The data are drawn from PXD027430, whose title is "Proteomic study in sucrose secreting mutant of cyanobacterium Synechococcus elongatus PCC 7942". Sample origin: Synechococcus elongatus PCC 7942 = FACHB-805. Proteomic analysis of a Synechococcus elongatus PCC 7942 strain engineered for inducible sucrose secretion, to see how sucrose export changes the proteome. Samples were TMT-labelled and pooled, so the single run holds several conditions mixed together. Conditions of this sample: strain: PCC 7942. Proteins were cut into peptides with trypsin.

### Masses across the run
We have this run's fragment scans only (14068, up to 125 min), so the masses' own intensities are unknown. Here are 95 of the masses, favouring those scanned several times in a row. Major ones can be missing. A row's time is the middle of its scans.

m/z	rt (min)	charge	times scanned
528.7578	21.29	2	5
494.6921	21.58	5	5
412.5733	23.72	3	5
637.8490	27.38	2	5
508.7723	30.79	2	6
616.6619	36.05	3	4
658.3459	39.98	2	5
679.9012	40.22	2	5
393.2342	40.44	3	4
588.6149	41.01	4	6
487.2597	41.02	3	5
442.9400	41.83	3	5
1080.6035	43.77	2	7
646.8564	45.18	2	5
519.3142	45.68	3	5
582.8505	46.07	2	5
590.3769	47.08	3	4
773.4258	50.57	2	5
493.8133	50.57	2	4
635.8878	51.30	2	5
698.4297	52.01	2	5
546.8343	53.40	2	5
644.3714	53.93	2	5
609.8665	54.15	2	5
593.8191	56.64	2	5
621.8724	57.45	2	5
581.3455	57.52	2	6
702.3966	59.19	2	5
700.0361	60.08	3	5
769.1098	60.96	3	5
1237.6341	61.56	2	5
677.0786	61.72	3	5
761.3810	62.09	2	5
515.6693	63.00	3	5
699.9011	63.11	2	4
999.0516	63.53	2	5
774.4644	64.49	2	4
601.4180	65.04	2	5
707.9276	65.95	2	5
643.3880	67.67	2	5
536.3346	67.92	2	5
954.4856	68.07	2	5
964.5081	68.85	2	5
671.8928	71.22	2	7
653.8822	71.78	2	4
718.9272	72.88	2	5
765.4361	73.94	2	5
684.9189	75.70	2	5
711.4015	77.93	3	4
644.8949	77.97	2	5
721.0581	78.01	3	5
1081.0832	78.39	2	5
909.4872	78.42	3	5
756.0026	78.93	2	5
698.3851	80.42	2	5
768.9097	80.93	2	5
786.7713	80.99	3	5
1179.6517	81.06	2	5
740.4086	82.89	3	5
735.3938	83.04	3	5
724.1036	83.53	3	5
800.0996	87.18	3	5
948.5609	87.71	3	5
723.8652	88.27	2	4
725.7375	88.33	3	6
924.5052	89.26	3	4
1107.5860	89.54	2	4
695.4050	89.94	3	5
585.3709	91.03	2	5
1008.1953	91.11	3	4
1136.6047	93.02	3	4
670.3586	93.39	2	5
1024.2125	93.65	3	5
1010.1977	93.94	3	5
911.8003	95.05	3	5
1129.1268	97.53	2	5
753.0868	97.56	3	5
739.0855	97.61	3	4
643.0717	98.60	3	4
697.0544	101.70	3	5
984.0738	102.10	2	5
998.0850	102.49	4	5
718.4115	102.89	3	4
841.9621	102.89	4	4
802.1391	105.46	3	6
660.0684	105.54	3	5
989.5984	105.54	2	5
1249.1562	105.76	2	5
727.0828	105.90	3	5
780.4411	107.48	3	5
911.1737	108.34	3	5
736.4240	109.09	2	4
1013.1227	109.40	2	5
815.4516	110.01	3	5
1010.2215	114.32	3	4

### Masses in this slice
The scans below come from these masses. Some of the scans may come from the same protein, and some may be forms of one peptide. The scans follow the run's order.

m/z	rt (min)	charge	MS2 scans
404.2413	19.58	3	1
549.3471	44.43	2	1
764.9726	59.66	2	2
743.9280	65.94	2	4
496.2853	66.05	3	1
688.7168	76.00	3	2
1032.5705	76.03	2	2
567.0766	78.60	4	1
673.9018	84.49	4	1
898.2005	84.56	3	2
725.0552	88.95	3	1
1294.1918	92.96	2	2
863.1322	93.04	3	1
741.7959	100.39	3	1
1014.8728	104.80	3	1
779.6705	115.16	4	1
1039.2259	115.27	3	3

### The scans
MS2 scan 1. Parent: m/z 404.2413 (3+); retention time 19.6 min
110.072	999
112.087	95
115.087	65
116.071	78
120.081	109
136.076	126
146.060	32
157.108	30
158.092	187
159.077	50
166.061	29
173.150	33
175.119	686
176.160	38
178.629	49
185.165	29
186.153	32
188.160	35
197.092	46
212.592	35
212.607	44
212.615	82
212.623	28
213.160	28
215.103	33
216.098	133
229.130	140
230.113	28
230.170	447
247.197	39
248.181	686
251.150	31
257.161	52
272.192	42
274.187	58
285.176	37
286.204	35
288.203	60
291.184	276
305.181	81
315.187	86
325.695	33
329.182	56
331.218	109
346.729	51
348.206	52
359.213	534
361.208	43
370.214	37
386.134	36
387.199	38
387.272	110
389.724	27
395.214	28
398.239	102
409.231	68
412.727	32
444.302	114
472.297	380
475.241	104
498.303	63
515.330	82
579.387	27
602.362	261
Explained peaks: 175.119 -> y1 | 274.187 -> y2 | 387.272 -> y3 | 515.330 -> y4 | 602.362 -> y5 | 370.214 -> y6++ | 359.213 -> b1 | 472.297 -> b2 | 305.181 -> b3++ | 412.727 -> b5++ | 157.108 -> y1-H2O | 158.092 -> y1-NH3 | 257.161 -> y2-NH3 | 498.303 -> y4-NH3 | 361.208 -> y6-H2O++ | 331.218 -> a1 | 444.302 -> a2 | 398.239 -> precursor-H2O+++ | 185.165 -> internal LV-CO | 213.160 -> internal LV | 216.098 -> internal SQ | 251.150 -> internal LH | 329.182 -> internal SQL | 110.072 -> immonium H | 112.087 -> immonium R-NH3 | 230.170 -> cleaved tag
Peptide call: [TMT6plex]-ELHSQLVR
Certainty: firm, 99%
From: Glutamyl-tRNA(Gln) amidotransferase subunit A (gatA, Q31LC2)

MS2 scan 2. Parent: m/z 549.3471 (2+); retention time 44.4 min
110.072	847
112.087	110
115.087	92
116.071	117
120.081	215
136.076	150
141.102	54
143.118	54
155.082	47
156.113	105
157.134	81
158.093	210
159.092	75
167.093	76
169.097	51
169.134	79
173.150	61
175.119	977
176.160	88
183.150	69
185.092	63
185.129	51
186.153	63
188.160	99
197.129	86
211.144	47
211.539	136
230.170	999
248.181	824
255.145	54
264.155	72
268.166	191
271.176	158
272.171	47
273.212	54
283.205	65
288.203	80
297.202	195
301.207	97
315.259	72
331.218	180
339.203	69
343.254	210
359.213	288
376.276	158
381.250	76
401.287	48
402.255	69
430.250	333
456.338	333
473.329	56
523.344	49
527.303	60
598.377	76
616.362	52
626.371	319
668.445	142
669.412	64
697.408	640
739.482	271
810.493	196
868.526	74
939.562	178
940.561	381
Explained peaks: 175.119 -> y1 | 288.203 -> y2 | 401.287 -> y3 | 668.445 -> y6 | 739.482 -> y7 | 359.213 -> b1 | 430.250 -> b2 | 527.303 -> b3 | 626.371 -> b4 | 697.408 -> b5 | 810.493 -> b6 | 158.093 -> y1-NH3 | 271.176 -> y2-NH3 | 331.218 -> a1 | 402.255 -> a2 | 598.377 -> a4 | 669.412 -> a5 | 268.166 -> internal APV | 339.203 -> internal APVA | 381.250 -> internal PVAI | 112.087 -> immonium R-NH3 | 230.170 -> cleaved tag
Peptide call: [TMT6plex]-EAPVAILR
Certainty: firm, 99%
From: RfaE bifunctional protein, domain I (Synpcc7942_2339, Q31KQ0)

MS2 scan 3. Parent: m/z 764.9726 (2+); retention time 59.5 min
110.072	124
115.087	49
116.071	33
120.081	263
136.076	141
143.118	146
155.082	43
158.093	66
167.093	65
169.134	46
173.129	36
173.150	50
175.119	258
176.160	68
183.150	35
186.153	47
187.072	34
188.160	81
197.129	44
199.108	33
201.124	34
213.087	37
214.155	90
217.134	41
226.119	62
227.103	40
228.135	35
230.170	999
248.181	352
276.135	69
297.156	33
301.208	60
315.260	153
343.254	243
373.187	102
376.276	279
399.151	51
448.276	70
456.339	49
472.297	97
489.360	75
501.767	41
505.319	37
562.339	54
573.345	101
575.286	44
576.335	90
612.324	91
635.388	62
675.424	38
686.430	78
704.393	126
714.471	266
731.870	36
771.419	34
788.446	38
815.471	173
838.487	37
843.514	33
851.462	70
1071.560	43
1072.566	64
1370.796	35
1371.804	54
Explained peaks: 376.276 -> y1 | 489.360 -> y2 | 714.471 -> y4 | 843.514 -> y5 | 343.254 -> b1 | 472.297 -> b2 | 573.345 -> b3 | 686.430 -> b4 | 815.471 -> b5 | 315.260 -> a1 | 230.170 -> cleaved tag
Peptide call: [TMT6plex]-IETLEPQLK[TMT6plex]
Certainty: firm, 99%
From: Glutamyl-tRNA(Gln) amidotransferase subunit A (gatA, Q31LC2)

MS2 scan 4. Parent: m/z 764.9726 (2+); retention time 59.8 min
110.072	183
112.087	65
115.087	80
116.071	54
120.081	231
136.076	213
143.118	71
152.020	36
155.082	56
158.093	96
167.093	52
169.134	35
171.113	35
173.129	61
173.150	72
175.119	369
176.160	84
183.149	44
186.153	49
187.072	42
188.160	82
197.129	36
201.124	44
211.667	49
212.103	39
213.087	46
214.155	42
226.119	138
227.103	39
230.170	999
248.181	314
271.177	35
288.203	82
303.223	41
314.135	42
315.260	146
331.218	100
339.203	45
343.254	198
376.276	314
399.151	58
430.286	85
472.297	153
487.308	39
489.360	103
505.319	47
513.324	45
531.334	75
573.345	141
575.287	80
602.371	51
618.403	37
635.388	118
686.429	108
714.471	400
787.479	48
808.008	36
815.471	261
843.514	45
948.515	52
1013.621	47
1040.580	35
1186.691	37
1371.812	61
The same precursor as scan 3 and at about the same time. Recurring here: scan 3's b2, b3, b4, b5, y1, y2, y4 and y5.
Explained peaks: 376.276 -> y1 | 489.360 -> y2 | 714.471 -> y4 | 843.514 -> y5 | 1186.691 -> y8 | 343.254 -> b1 | 472.297 -> b2 | 573.345 -> b3 | 686.429 -> b4 | 815.471 -> b5 | 1040.580 -> b7 | 315.260 -> a1 | 787.479 -> a5 | 339.203 -> internal PQL | 230.170 -> cleaved tag
Peptide call: [TMT6plex]-IETLEPQLK[TMT6plex]
Certainty: firm, 99%
From: Glutamyl-tRNA(Gln) amidotransferase subunit A (gatA, Q31LC2)

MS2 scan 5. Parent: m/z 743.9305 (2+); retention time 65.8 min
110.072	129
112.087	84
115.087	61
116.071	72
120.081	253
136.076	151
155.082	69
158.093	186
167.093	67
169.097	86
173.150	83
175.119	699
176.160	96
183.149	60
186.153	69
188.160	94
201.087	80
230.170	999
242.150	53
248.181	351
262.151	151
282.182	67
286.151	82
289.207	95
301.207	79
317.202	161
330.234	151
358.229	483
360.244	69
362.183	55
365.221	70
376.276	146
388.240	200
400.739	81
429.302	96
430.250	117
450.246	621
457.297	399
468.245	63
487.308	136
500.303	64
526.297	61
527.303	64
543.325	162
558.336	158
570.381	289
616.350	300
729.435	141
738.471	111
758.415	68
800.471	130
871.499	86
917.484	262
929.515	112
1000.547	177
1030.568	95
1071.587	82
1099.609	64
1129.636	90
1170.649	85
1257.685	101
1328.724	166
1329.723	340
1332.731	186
Explained peaks: 175.119 -> y1 | 558.336 -> y5 | 758.415 -> y7 | 871.499 -> y8 | 1099.609 -> y10 | 1170.649 -> y11 | 317.202 -> b1 | 388.240 -> b2 | 487.308 -> b3 | 616.350 -> b4 | 729.435 -> b5 | 800.471 -> b6 | 929.515 -> b7 | 1000.547 -> b8 | 1071.587 -> b9 | 158.093 -> y1-NH3 | 286.151 -> y2-NH3 | 289.207 -> a1 | 360.244 -> a2 | 112.087 -> immonium R-NH3 | 230.170 -> cleaved tag
Peptide call: [TMT6plex]-SAVEIAEAALQR
Certainty: good, 90%
From: Glutamyl-tRNA(Gln) amidotransferase subunit A (gatA, Q31LC2)
Apparently also in the isolation window: [TMT6plex]-QVLPAIADAGFR (2+), giving 450.246 -> y4 | 457.297 -> b2 | 570.381 -> b3 | 738.471 -> b5 | 917.484 -> y9 | 1030.568 -> y10 | 1129.636 -> y11

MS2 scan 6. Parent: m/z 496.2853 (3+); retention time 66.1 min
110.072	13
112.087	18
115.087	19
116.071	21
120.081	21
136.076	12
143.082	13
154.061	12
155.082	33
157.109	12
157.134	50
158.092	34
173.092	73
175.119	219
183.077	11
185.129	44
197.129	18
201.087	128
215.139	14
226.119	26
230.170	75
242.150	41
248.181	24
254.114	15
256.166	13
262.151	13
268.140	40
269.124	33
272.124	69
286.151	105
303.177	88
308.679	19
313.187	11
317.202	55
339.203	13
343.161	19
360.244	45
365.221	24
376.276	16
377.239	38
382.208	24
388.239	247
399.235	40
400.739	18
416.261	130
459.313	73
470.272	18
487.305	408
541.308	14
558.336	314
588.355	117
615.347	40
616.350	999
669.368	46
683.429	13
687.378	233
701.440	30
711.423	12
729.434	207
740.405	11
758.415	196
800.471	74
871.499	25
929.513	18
The same neutral mass as scan 5, in a different charge state and at about the same time. Recurring here: scan 5's b4, b5, b6, b7, y1, y5, y7 and y8.
Explained peaks: 175.119 -> y1 | 303.177 -> y2 | 416.261 -> y3 | 558.336 -> y5 | 687.378 -> y6 | 758.415 -> y7 | 871.499 -> y8 | 317.202 -> b1 | 388.239 -> b2 | 487.305 -> b3 | 616.350 -> b4 | 729.434 -> b5 | 800.471 -> b6 | 929.513 -> b7 | 157.109 -> y1-H2O | 158.092 -> y1-NH3 | 286.151 -> y2-NH3 | 399.235 -> y3-NH3 | 470.272 -> y4-NH3 | 541.308 -> y5-NH3 | 669.368 -> y6-H2O | 740.405 -> y7-H2O | 711.423 -> b5-H2O | 360.244 -> a2 | 459.313 -> a3 | 588.355 -> a4 | 701.440 -> a5 | 115.087 -> internal AA-CO | 143.082 -> internal AA | 157.134 -> internal IA-CO | 173.092 -> internal AE-CO | 183.077 -> internal AE-H2O | 185.129 -> internal IA | 201.087 -> internal AE | 242.150 -> internal LQ | 254.114 -> internal AEA-H2O | 256.166 -> internal AAL | 272.124 -> internal AEA | 313.187 -> internal ALQ | 343.161 -> internal AEAA | 112.087 -> immonium R-NH3 | 230.170 -> cleaved tag
Peptide call: [TMT6plex]-SAVEIAEAALQR
Certainty: firm, 99%
From: Glutamyl-tRNA(Gln) amidotransferase subunit A (gatA, Q31LC2)

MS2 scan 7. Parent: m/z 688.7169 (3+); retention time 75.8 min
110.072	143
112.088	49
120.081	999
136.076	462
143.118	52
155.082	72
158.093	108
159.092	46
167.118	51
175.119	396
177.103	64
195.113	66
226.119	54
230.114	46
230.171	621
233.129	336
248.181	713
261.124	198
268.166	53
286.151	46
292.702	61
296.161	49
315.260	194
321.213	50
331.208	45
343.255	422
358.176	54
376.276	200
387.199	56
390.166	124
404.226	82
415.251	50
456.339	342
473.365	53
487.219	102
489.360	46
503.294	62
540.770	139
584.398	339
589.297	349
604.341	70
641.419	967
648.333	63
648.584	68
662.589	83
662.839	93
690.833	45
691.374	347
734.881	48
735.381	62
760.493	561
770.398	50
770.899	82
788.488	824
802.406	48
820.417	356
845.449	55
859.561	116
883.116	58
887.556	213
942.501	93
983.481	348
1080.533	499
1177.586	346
Explained peaks: 175.119 -> y1 | 404.226 -> y3 | 503.294 -> y4 | 604.341 -> y5 | 691.374 -> y6 | 820.417 -> y7 | 983.481 -> y8 | 1080.533 -> y9 | 540.770 -> y9++ | 1177.586 -> y10 | 589.297 -> y10++ | 343.255 -> b1 | 456.339 -> b2 | 584.398 -> b3 | 641.419 -> b4 | 788.488 -> b5 | 887.556 -> b6 | 158.093 -> y1-NH3 | 286.151 -> y2-NH3 | 387.199 -> y3-NH3 | 802.406 -> y7-H2O | 315.260 -> a1 | 760.493 -> a5 | 859.561 -> a6 | 167.118 -> internal PP-CO | 195.113 -> internal PP | 230.114 -> internal TQ | 233.129 -> internal PY-CO | 261.124 -> internal PY | 358.176 -> internal PPY | 390.166 -> internal PYE | 487.219 -> internal PPYE | 112.088 -> immonium R-NH3 | 120.081 -> immonium F | 136.076 -> immonium Y | 230.171 -> cleaved tag
Peptide call: [TMT6plex]-ILQGFVPPYESTVTQR
Certainty: firm, 99%
From: Glutamyl-tRNA(Gln) amidotransferase subunit A (gatA, Q31LC2)

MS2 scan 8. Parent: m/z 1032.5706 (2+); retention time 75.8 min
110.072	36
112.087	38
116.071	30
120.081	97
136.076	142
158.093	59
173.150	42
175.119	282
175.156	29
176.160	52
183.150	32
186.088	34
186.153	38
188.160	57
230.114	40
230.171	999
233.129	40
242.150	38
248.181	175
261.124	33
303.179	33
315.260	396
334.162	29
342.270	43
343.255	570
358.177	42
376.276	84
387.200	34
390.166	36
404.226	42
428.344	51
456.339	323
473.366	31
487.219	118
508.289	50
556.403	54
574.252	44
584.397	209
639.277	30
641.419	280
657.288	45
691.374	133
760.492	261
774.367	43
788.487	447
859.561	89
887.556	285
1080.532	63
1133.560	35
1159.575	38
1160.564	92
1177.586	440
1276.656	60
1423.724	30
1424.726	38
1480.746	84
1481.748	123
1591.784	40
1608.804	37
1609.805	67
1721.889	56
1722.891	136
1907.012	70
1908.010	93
The same neutral mass as scan 7, in a different charge state and at about the same time. Recurring here: scan 7's b4, b5, b6, y1, y3, y6, y9 and y10.
Explained peaks: 175.119 -> y1 | 303.179 -> y2 | 404.226 -> y3 | 691.374 -> y6 | 1080.532 -> y9 | 1177.586 -> y10 | 1276.656 -> y11 | 1423.724 -> y12 | 1480.746 -> y13 | 1608.804 -> y14 | 1721.889 -> y15 | 343.255 -> b1 | 456.339 -> b2 | 584.397 -> b3 | 641.419 -> b4 | 788.487 -> b5 | 887.556 -> b6 | 158.093 -> y1-NH3 | 387.200 -> y3-NH3 | 1159.575 -> y10-H2O | 1160.564 -> y10-NH3 | 1591.784 -> y14-NH3 | 315.260 -> a1 | 428.344 -> a2 | 556.403 -> a3 | 760.492 -> a5 | 859.561 -> a6 | 186.088 -> internal QG | 230.114 -> internal TQ | 233.129 -> internal PY-CO | 242.150 -> internal LQ | 261.124 -> internal PY | 358.177 -> internal PPY | 390.166 -> internal PYE | 487.219 -> internal PPYE | 574.252 -> internal PPYES | 112.087 -> immonium R-NH3 | 120.081 -> immonium F | 136.076 -> immonium Y | 230.171 -> cleaved tag | 1424.726 -> y12 isotope | 1481.748 -> y13 isotope | 1609.805 -> y14 isotope
Peptide call: [TMT6plex]-ILQGFVPPYESTVTQR
Certainty: firm, 99%
From: Glutamyl-tRNA(Gln) amidotransferase subunit A (gatA, Q31LC2)

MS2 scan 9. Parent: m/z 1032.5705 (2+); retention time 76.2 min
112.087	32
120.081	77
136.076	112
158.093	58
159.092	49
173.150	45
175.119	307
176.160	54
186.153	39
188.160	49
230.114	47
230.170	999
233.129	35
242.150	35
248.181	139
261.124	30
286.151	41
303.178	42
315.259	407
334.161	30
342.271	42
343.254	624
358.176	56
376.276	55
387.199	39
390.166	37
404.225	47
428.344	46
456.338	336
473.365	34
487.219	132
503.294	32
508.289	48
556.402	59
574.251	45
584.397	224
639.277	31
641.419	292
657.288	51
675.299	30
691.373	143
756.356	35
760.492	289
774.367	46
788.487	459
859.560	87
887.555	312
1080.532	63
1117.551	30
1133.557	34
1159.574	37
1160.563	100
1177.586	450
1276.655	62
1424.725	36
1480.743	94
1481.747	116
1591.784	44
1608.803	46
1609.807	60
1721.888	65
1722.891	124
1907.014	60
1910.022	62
The same precursor as scan 8 and at about the same time. The peaks in common include scan 8's y3, y6, y9, y10, y11, y13, y14 and y15.
Explained peaks: 175.119 -> y1 | 303.178 -> y2 | 404.225 -> y3 | 503.294 -> y4 | 691.373 -> y6 | 1080.532 -> y9 | 1177.586 -> y10 | 1276.655 -> y11 | 1480.743 -> y13 | 1608.803 -> y14 | 1721.888 -> y15 | 343.254 -> b1 | 456.338 -> b2 | 584.397 -> b3 | 641.419 -> b4 | 788.487 -> b5 | 887.555 -> b6 | 158.093 -> y1-NH3 | 286.151 -> y2-NH3 | 387.199 -> y3-NH3 | 1159.574 -> y10-H2O | 1160.563 -> y10-NH3 | 1591.784 -> y14-NH3 | 315.259 -> a1 | 428.344 -> a2 | 556.402 -> a3 | 760.492 -> a5 | 859.560 -> a6 | 230.114 -> internal TQ | 233.129 -> internal PY-CO | 242.150 -> internal LQ | 261.124 -> internal PY | 358.176 -> internal PPY | 390.166 -> internal PYE | 487.219 -> internal PPYE | 574.251 -> internal PPYES | 675.299 -> internal PPYEST | 112.087 -> immonium R-NH3 | 120.081 -> immonium F | 136.076 -> immonium Y | 230.170 -> cleaved tag | 1481.747 -> y13 isotope | 1609.807 -> y14 isotope | 1722.891 -> y15 isotope
Peptide call: [TMT6plex]-ILQGFVPPYESTVTQR
Certainty: firm, 99%
From: Glutamyl-tRNA(Gln) amidotransferase subunit A (gatA, Q31LC2)

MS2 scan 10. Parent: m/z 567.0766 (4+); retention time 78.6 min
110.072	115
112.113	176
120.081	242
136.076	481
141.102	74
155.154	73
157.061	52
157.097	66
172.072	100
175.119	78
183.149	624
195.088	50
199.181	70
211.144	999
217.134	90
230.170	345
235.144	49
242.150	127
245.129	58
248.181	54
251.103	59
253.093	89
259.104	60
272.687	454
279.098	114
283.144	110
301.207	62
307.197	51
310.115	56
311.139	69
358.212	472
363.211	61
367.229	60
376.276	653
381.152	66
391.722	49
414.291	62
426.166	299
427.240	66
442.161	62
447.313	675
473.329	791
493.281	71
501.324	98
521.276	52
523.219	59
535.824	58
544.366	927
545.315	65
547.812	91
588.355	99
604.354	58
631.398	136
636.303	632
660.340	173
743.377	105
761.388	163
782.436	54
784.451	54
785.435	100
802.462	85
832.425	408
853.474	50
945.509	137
Explained peaks: 376.276 -> y1 | 473.329 -> y2 | 588.355 -> y3 | 363.211 -> y4++ | 782.436 -> y5 | 391.722 -> y5++ | 853.474 -> y6 | 427.240 -> y6++ | 547.812 -> y9++ | 604.354 -> y10++ | 545.315 -> b3 | 660.340 -> b4 | 761.388 -> b5 | 832.425 -> b6 | 945.509 -> b7 | 743.377 -> b5-H2O | 242.150 -> internal LGA | 310.115 -> internal GHD | 381.152 -> internal AGHD | 110.072 -> immonium H | 230.170 -> cleaved tag
Peptide call: [TMT6plex]-SVEDTAILLGAIAGHDPK[TMT6plex]
Certainty: firm, 99%
From: Glutamyl-tRNA(Gln) amidotransferase subunit A (gatA, Q31LC2)

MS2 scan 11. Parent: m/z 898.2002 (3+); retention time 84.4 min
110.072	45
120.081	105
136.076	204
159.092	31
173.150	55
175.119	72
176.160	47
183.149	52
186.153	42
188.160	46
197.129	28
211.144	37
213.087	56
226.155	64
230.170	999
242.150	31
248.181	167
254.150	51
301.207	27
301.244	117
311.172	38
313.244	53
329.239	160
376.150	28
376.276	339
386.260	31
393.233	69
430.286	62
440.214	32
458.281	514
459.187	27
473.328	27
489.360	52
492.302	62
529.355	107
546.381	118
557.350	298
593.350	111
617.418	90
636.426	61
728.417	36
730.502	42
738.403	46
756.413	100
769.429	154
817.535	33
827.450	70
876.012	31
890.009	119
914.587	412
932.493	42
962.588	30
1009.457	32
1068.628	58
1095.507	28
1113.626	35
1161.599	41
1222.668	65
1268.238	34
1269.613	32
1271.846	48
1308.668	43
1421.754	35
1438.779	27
Explained peaks: 376.276 -> y1 | 489.360 -> y2 | 546.381 -> y3 | 617.418 -> y4 | 730.502 -> y5 | 817.535 -> y6 | 914.587 -> y7 | 1271.846 -> y8 | 636.426 -> y8++ | 962.588 -> y13++ | 1068.628 -> y15++ | 329.239 -> b1 | 458.281 -> b2 | 557.350 -> b3 | 769.429 -> b5 | 932.493 -> b6 | 1161.599 -> b8 | 1308.668 -> b9 | 1421.754 -> b10 | 890.009 -> b11++ | 301.244 -> a1 | 430.286 -> a2 | 529.355 -> a3 | 197.129 -> internal VP | 213.087 -> internal PD | 242.150 -> internal LAG | 376.150 -> internal PDY | 120.081 -> immonium F | 136.076 -> immonium Y | 230.170 -> cleaved tag
Peptide call: [TMT6plex]-VEVPDYTQFLK[TMT6plex]PSLAGIK[TMT6plex]
Certainty: firm, 99%
From: Glutamyl-tRNA(Gln) amidotransferase subunit A (gatA, Q31LC2)

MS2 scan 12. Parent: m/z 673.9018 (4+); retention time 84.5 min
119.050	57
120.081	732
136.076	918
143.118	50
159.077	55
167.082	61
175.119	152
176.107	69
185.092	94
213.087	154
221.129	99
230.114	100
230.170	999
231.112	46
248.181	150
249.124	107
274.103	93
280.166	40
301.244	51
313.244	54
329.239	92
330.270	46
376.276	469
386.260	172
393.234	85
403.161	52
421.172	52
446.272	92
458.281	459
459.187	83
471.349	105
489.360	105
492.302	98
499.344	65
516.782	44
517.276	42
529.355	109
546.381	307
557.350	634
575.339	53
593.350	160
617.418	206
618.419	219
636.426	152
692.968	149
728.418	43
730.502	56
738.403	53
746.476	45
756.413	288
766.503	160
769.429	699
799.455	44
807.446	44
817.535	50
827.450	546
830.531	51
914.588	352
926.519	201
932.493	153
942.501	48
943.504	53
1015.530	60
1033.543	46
Same neutral mass as scan 11, in a different charge state and at about the same time. The peaks in common include that scan's y1, y2, y3, y4, y5, y6, y7 and y8++.
Explained peaks: 376.276 -> y1 | 489.360 -> y2 | 546.381 -> y3 | 617.418 -> y4 | 730.502 -> y5 | 817.535 -> y6 | 914.588 -> y7 | 636.426 -> y8++ | 692.968 -> y9++ | 766.503 -> y10++ | 830.531 -> y11++ | 329.239 -> b1 | 458.281 -> b2 | 557.350 -> b3 | 769.429 -> b5 | 932.493 -> b6 | 1033.543 -> b7 | 471.349 -> y2-H2O | 1015.530 -> b7-H2O | 301.244 -> a1 | 529.355 -> a3 | 167.082 -> internal PS-H2O | 185.092 -> internal PS | 213.087 -> internal PD | 230.114 -> internal TQ | 618.419 -> internal FLK[TMT6plex] | 746.476 -> internal QFLK[TMT6plex] | 120.081 -> immonium F | 136.076 -> immonium Y | 230.170 -> cleaved tag
Peptide call: [TMT6plex]-VEVPDYTQFLK[TMT6plex]PSLAGIK[TMT6plex]
Certainty: firm, 99%
From: Glutamyl-tRNA(Gln) amidotransferase subunit A (gatA, Q31LC2)

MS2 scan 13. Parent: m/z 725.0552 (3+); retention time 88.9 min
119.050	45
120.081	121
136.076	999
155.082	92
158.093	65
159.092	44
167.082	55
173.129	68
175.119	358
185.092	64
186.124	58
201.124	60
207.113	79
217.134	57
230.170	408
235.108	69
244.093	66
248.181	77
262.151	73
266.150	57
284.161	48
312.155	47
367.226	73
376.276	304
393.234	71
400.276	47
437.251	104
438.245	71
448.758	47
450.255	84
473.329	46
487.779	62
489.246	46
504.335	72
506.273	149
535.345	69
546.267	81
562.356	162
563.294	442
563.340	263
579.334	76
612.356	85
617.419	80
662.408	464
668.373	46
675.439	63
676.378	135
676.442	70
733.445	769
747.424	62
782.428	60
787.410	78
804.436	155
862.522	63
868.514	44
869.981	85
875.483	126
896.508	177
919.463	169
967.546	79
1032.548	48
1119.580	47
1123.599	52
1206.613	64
Explained peaks: 175.119 -> y1 | 262.151 -> y2 | 506.273 -> y4 | 563.294 -> y5 | 676.378 -> y6 | 804.436 -> y7 | 919.463 -> y8 | 1032.548 -> y9 | 1119.580 -> y10 | 1206.613 -> y11 | 393.234 -> b1 | 450.255 -> b2 | 563.340 -> b3 | 662.408 -> b4 | 733.445 -> b5 | 896.508 -> b6 | 967.546 -> b7 | 158.093 -> y1-NH3 | 489.246 -> y4-NH3 | 546.267 -> y5-NH3 | 787.410 -> y7-NH3 | 1123.599 -> b9-H2O | 535.345 -> a3 | 868.514 -> a6 | 155.082 -> internal GP | 173.129 -> internal SL-CO | 201.124 -> internal SL | 207.113 -> internal AY-CO | 235.108 -> internal AY | 244.093 -> internal DQ | 120.081 -> immonium F | 136.076 -> immonium Y | 230.170 -> cleaved tag
Peptide call: [TMT6plex]-YGLVAYASSLDQIGPFSR
Certainty: firm, 99%
From: Glutamyl-tRNA(Gln) amidotransferase subunit A (gatA, Q31LC2)

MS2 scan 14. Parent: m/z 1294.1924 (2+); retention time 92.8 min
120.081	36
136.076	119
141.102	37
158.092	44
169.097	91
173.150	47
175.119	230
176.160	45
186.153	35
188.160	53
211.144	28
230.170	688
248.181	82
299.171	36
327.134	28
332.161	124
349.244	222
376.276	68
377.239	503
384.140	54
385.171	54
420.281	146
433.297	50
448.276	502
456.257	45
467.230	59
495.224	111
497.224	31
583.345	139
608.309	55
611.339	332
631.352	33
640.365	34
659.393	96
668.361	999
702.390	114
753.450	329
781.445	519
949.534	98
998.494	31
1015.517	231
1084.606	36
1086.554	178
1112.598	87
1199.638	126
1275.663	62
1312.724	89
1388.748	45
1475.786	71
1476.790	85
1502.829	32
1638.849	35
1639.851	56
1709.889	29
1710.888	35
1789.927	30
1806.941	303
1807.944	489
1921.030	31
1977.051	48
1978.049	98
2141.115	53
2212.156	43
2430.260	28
Explained peaks: 175.119 -> y1 | 631.352 -> y6 | 702.390 -> y7 | 1015.517 -> y10 | 1086.554 -> y11 | 1199.638 -> y12 | 1312.724 -> y13 | 1475.786 -> y14 | 1638.849 -> y15 | 1709.889 -> y16 | 1806.941 -> y17 | 1977.051 -> y19 | 377.239 -> b1 | 448.276 -> b2 | 611.339 -> b3 | 668.361 -> b4 | 781.445 -> b5 | 949.534 -> b7 | 1112.598 -> b8 | 1275.663 -> b9 | 1388.748 -> b10 | 158.092 -> y1-NH3 | 456.257 -> y4-NH3 | 998.494 -> y10-NH3 | 1789.927 -> y17-NH3 | 349.244 -> a1 | 420.281 -> a2 | 583.345 -> a3 | 640.365 -> a4 | 753.450 -> a5 | 1084.606 -> a8 | 141.102 -> internal PA-CO | 169.097 -> internal PA | 211.144 -> internal LP | 299.171 -> internal ANL | 327.134 -> internal YY | 332.161 -> internal PAY | 385.171 -> internal APSE | 495.224 -> internal PAYY | 608.309 -> internal PAYYI | 120.081 -> immonium F | 136.076 -> immonium Y | 230.170 -> cleaved tag | 1476.790 -> y14 isotope | 1639.851 -> y15 isotope | 1710.888 -> y16 isotope | 1807.944 -> y17 isotope | 1978.049 -> y19 isotope
Peptide call: [TMT6plex]-FAYGLPAYYIIAPSEASANLAR
Certainty: firm, 99%
From: Glutamyl-tRNA(Gln) amidotransferase subunit A (gatA, Q31LC2)

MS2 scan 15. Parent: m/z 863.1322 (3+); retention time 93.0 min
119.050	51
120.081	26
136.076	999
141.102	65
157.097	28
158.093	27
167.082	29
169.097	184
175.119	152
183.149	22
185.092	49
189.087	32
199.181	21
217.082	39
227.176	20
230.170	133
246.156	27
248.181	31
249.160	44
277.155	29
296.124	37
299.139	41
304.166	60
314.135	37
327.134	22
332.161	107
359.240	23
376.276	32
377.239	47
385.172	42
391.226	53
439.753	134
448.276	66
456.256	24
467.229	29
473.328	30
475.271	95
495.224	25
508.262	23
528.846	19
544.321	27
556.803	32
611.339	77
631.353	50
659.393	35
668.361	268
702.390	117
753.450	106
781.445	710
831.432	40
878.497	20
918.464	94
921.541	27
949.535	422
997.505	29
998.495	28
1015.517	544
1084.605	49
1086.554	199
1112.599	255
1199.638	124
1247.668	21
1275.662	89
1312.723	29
The same neutral mass as scan 14, at another charge and at about the same time. Shared peaks include scan 14's b9, y1, y6, y7, y10, y11, y12 and y13.
Explained peaks: 175.119 -> y1 | 246.156 -> y2 | 359.240 -> y3 | 544.321 -> y5 | 631.353 -> y6 | 702.390 -> y7 | 831.432 -> y8 | 918.464 -> y9 | 1015.517 -> y10 | 508.262 -> y10++ | 1086.554 -> y11 | 1199.638 -> y12 | 1312.723 -> y13 | 377.239 -> b1 | 448.276 -> b2 | 611.339 -> b3 | 668.361 -> b4 | 781.445 -> b5 | 878.497 -> b6 | 949.535 -> b7 | 1112.599 -> b8 | 1275.662 -> b9 | 158.093 -> y1-NH3 | 456.256 -> y4-NH3 | 997.505 -> y10-H2O | 998.495 -> y10-NH3 | 753.450 -> a5 | 921.541 -> a7 | 1084.605 -> a8 | 1247.668 -> a9 | 141.102 -> internal PA-CO | 157.097 -> internal PS-CO | 167.082 -> internal PS-H2O | 169.097 -> internal PA | 185.092 -> internal PS | 189.087 -> internal SE-CO | 199.181 -> internal II-CO | 217.082 -> internal SE | 227.176 -> internal II | 249.160 -> internal YI-CO | 277.155 -> internal YI | 296.124 -> internal PSE-H2O | 299.139 -> internal YY-CO | 314.135 -> internal PSE | 327.134 -> internal YY | 332.161 -> internal PAY | 385.172 -> internal APSE | 495.224 -> internal PAYY | 120.081 -> immonium F | 136.076 -> immonium Y | 230.170 -> cleaved tag
Peptide call: [TMT6plex]-FAYGLPAYYIIAPSEASANLAR
Certainty: firm, 99%
From: Glutamyl-tRNA(Gln) amidotransferase subunit A (gatA, Q31LC2)

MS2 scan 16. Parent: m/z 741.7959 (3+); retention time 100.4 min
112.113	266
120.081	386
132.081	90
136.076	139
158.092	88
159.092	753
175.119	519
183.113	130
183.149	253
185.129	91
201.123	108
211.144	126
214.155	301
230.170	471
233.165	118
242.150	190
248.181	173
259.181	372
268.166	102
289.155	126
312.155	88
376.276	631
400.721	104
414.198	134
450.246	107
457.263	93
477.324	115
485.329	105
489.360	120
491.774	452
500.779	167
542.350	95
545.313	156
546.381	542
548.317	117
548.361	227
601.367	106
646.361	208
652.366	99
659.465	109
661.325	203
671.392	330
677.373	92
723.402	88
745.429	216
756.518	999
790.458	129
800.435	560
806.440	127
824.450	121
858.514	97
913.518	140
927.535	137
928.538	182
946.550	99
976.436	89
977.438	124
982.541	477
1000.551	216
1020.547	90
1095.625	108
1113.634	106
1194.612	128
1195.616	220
Explained peaks: 376.276 -> y1 | 489.360 -> y2 | 546.381 -> y3 | 659.465 -> y4 | 756.518 -> y5 | 485.329 -> b3 | 542.350 -> b4 | 671.392 -> b5 | 800.435 -> b6 | 913.518 -> b7 | 1000.551 -> b8 | 1113.634 -> b9 | 982.541 -> b8-H2O | 1095.625 -> b9-H2O | 242.150 -> internal LAG | 268.166 -> internal GIP | 230.170 -> cleaved tag
Peptide call: [TMT6plex]-IAAGEEISLLAGIPIGIK[TMT6plex]
Certainty: firm, 99%
From: Glutamyl-tRNA(Gln) amidotransferase subunit A (gatA, Q31LC2)
Apparently also in the isolation window: [TMT6plex]-TVDTVLSWLEADGNLSDR (3+), giving 175.119 -> y1 | 545.313 -> b3 | 646.361 -> b4 | 661.325 -> y6 | 745.429 -> b5 | 858.514 -> b6 | 976.436 -> y9

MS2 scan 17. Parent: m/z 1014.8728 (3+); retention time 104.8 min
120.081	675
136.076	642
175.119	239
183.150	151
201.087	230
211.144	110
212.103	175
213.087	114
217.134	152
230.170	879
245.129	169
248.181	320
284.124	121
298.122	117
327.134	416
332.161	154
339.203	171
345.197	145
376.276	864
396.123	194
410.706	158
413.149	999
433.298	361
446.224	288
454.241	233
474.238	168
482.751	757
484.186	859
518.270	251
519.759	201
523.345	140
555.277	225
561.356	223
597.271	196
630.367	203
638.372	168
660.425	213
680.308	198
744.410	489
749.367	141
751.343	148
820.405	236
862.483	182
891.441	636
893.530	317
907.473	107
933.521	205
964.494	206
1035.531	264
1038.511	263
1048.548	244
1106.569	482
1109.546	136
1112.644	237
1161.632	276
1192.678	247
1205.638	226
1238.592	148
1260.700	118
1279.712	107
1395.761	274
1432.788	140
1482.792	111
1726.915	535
Explained peaks: 376.276 -> y1 | 523.345 -> y2 | 893.530 -> y6 | 1192.678 -> y9 | 1279.712 -> y10 | 749.367 -> b4 | 820.405 -> b5 | 891.441 -> b6 | 1038.511 -> b7 | 1109.546 -> b8 | 1238.592 -> b9 | 120.081 -> immonium F | 230.170 -> cleaved tag
Peptide call: [TMT6plex]-QDFEAAFAEVDVLVSPTTPTTAFK[TMT6plex]
Certainty: good, 85%
Also possible: none of these (speculative, 15%)
From: Glutamyl-tRNA(Gln) amidotransferase subunit A (gatA, Q31LC2)

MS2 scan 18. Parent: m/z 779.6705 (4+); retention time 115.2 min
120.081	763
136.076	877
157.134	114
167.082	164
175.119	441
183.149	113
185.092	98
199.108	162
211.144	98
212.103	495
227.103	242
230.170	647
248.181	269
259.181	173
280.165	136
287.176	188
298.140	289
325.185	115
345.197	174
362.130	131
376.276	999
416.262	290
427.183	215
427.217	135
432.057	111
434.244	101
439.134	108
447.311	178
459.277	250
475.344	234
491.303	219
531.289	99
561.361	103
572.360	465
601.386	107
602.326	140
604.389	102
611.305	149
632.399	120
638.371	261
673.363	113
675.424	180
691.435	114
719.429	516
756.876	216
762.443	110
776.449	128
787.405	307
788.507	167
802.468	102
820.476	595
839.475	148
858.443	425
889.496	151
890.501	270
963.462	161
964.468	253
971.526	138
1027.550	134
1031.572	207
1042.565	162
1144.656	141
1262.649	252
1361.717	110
Explained peaks: 175.119 -> y1 | 416.262 -> y3 | 531.289 -> y4 | 602.326 -> y5 | 673.363 -> y6 | 787.405 -> y7 | 858.443 -> y8 | 971.526 -> y9 | 1042.565 -> y10 | 1262.649 -> y12 | 1361.717 -> y13 | 459.277 -> b3 | 572.360 -> b4 | 719.429 -> b5 | 820.476 -> b6 | 1031.572 -> b8 | 1144.656 -> b9 | 802.468 -> b6-H2O | 691.435 -> a5 | 183.149 -> internal LP-CO | 199.108 -> internal TP | 211.144 -> internal LP | 212.103 -> internal PN | 227.103 -> internal PE | 298.140 -> internal PEA | 325.185 -> internal PNL | 427.183 -> internal PEAE | 611.305 -> internal PEAELA | 120.081 -> immonium F | 136.076 -> immonium Y | 230.170 -> cleaved tag
Peptide call: [TMT6plex]-GATLFTPNLPEAELAVGYAIANAADLQR
Certainty: firm, 99%
From: RfaE bifunctional protein, domain I (Synpcc7942_2339, Q31KQ0)

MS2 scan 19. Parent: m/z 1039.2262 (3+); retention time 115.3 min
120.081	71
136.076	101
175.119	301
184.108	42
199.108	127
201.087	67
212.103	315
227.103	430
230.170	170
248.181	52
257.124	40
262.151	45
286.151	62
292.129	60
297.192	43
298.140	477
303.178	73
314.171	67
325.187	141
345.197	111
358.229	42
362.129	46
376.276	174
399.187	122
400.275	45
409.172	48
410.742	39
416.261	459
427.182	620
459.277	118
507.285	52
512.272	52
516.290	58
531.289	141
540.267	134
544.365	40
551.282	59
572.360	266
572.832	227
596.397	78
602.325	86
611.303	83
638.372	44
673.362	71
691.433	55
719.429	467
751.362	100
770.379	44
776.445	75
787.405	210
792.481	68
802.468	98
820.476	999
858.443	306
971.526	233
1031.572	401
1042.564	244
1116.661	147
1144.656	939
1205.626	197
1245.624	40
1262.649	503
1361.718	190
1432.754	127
The same neutral mass as scan 18, at another charge and at about the same time. Shared peaks include scan 18's y5, y6, y7, y8, y9, y10, y12 and y13.
Explained peaks: 175.119 -> y1 | 303.178 -> y2 | 416.261 -> y3 | 531.289 -> y4 | 602.325 -> y5 | 673.362 -> y6 | 787.405 -> y7 | 858.443 -> y8 | 971.526 -> y9 | 1042.564 -> y10 | 1205.626 -> y11 | 1262.649 -> y12 | 1361.718 -> y13 | 1432.754 -> y14 | 358.229 -> b2 | 459.277 -> b3 | 572.360 -> b4 | 719.429 -> b5 | 820.476 -> b6 | 1031.572 -> b8 | 1144.656 -> b9 | 286.151 -> y2-NH3 | 770.379 -> y7-NH3 | 1245.624 -> y12-NH3 | 802.468 -> b6-H2O | 544.365 -> a4 | 691.433 -> a5 | 792.481 -> a6 | 1116.661 -> a9 | 184.108 -> internal PN-CO | 199.108 -> internal TP | 201.087 -> internal EA | 212.103 -> internal PN | 227.103 -> internal PE | 257.124 -> internal ANA | 292.129 -> internal GYA | 298.140 -> internal PEA | 314.171 -> internal AEL | 325.187 -> internal PNL | 427.182 -> internal PEAE | 540.267 -> internal PEAEL | 551.282 -> internal PNLPE | 611.303 -> internal PEAELA | 120.081 -> immonium F | 136.076 -> immonium Y | 230.170 -> cleaved tag
Peptide call: [TMT6plex]-GATLFTPNLPEAELAVGYAIANAADLQR
Certainty: firm, 99%
From: RfaE bifunctional protein, domain I (Synpcc7942_2339, Q31KQ0)

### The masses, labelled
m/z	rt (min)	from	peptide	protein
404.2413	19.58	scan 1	[TMT6plex]-ELHSQLVR	gatA
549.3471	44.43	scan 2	[TMT6plex]-EAPVAILR	RfaE bifunctional protein, domain I (Q31KQ0)
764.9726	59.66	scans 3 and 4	[TMT6plex]-IETLEPQLK[TMT6plex]	gatA
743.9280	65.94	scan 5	[TMT6plex]-SAVEIAEAALQR	gatA
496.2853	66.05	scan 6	[TMT6plex]-SAVEIAEAALQR	gatA
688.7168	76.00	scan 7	[TMT6plex]-ILQGFVPPYESTVTQR	gatA
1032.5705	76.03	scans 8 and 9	[TMT6plex]-ILQGFVPPYESTVTQR	gatA
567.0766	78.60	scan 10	[TMT6plex]-SVEDTAILLGAIAGHDPK[TMT6plex]	gatA
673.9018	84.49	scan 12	[TMT6plex]-VEVPDYTQFLK[TMT6plex]PSLAGIK[TMT6plex]	gatA
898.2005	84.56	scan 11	[TMT6plex]-VEVPDYTQFLK[TMT6plex]PSLAGIK[TMT6plex]	gatA
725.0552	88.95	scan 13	[TMT6plex]-YGLVAYASSLDQIGPFSR	gatA
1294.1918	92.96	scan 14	[TMT6plex]-FAYGLPAYYIIAPSEASANLAR	gatA
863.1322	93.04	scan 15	[TMT6plex]-FAYGLPAYYIIAPSEASANLAR	gatA
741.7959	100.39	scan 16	[TMT6plex]-IAAGEEISLLAGIPIGIK[TMT6plex]	gatA
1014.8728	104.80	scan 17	[TMT6plex]-QDFEAAFAEVDVLVSPTTPTTAFK[TMT6plex]	gatA
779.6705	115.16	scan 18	[TMT6plex]-GATLFTPNLPEAELAVGYAIANAADLQR	RfaE bifunctional protein, domain I (Q31KQ0)
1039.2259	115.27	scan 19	[TMT6plex]-GATLFTPNLPEAELAVGYAIANAADLQR	RfaE bifunctional protein, domain I (Q31KQ0)

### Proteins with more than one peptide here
- Scans 1, 3, 4, 5, 6, 7, 8, 9, 10, 11, 12, 13, 14, 15, 16 and 17: 10 peptides of Glutamyl-tRNA(Gln) amidotransferase subunit A (gatA, Q31LC2). These scans cover residues 6-13, 17-37, 58-75, 91-106, 197-232, 239-256, 295-316 and 380-403 of its 479 residues.
- Scans 2, 18 and 19: 2 peptides of RfaE bifunctional protein, domain I (Synpcc7942_2339, Q31KQ0). These scans cover residues 52-59 and 209-236 of its 344 residues.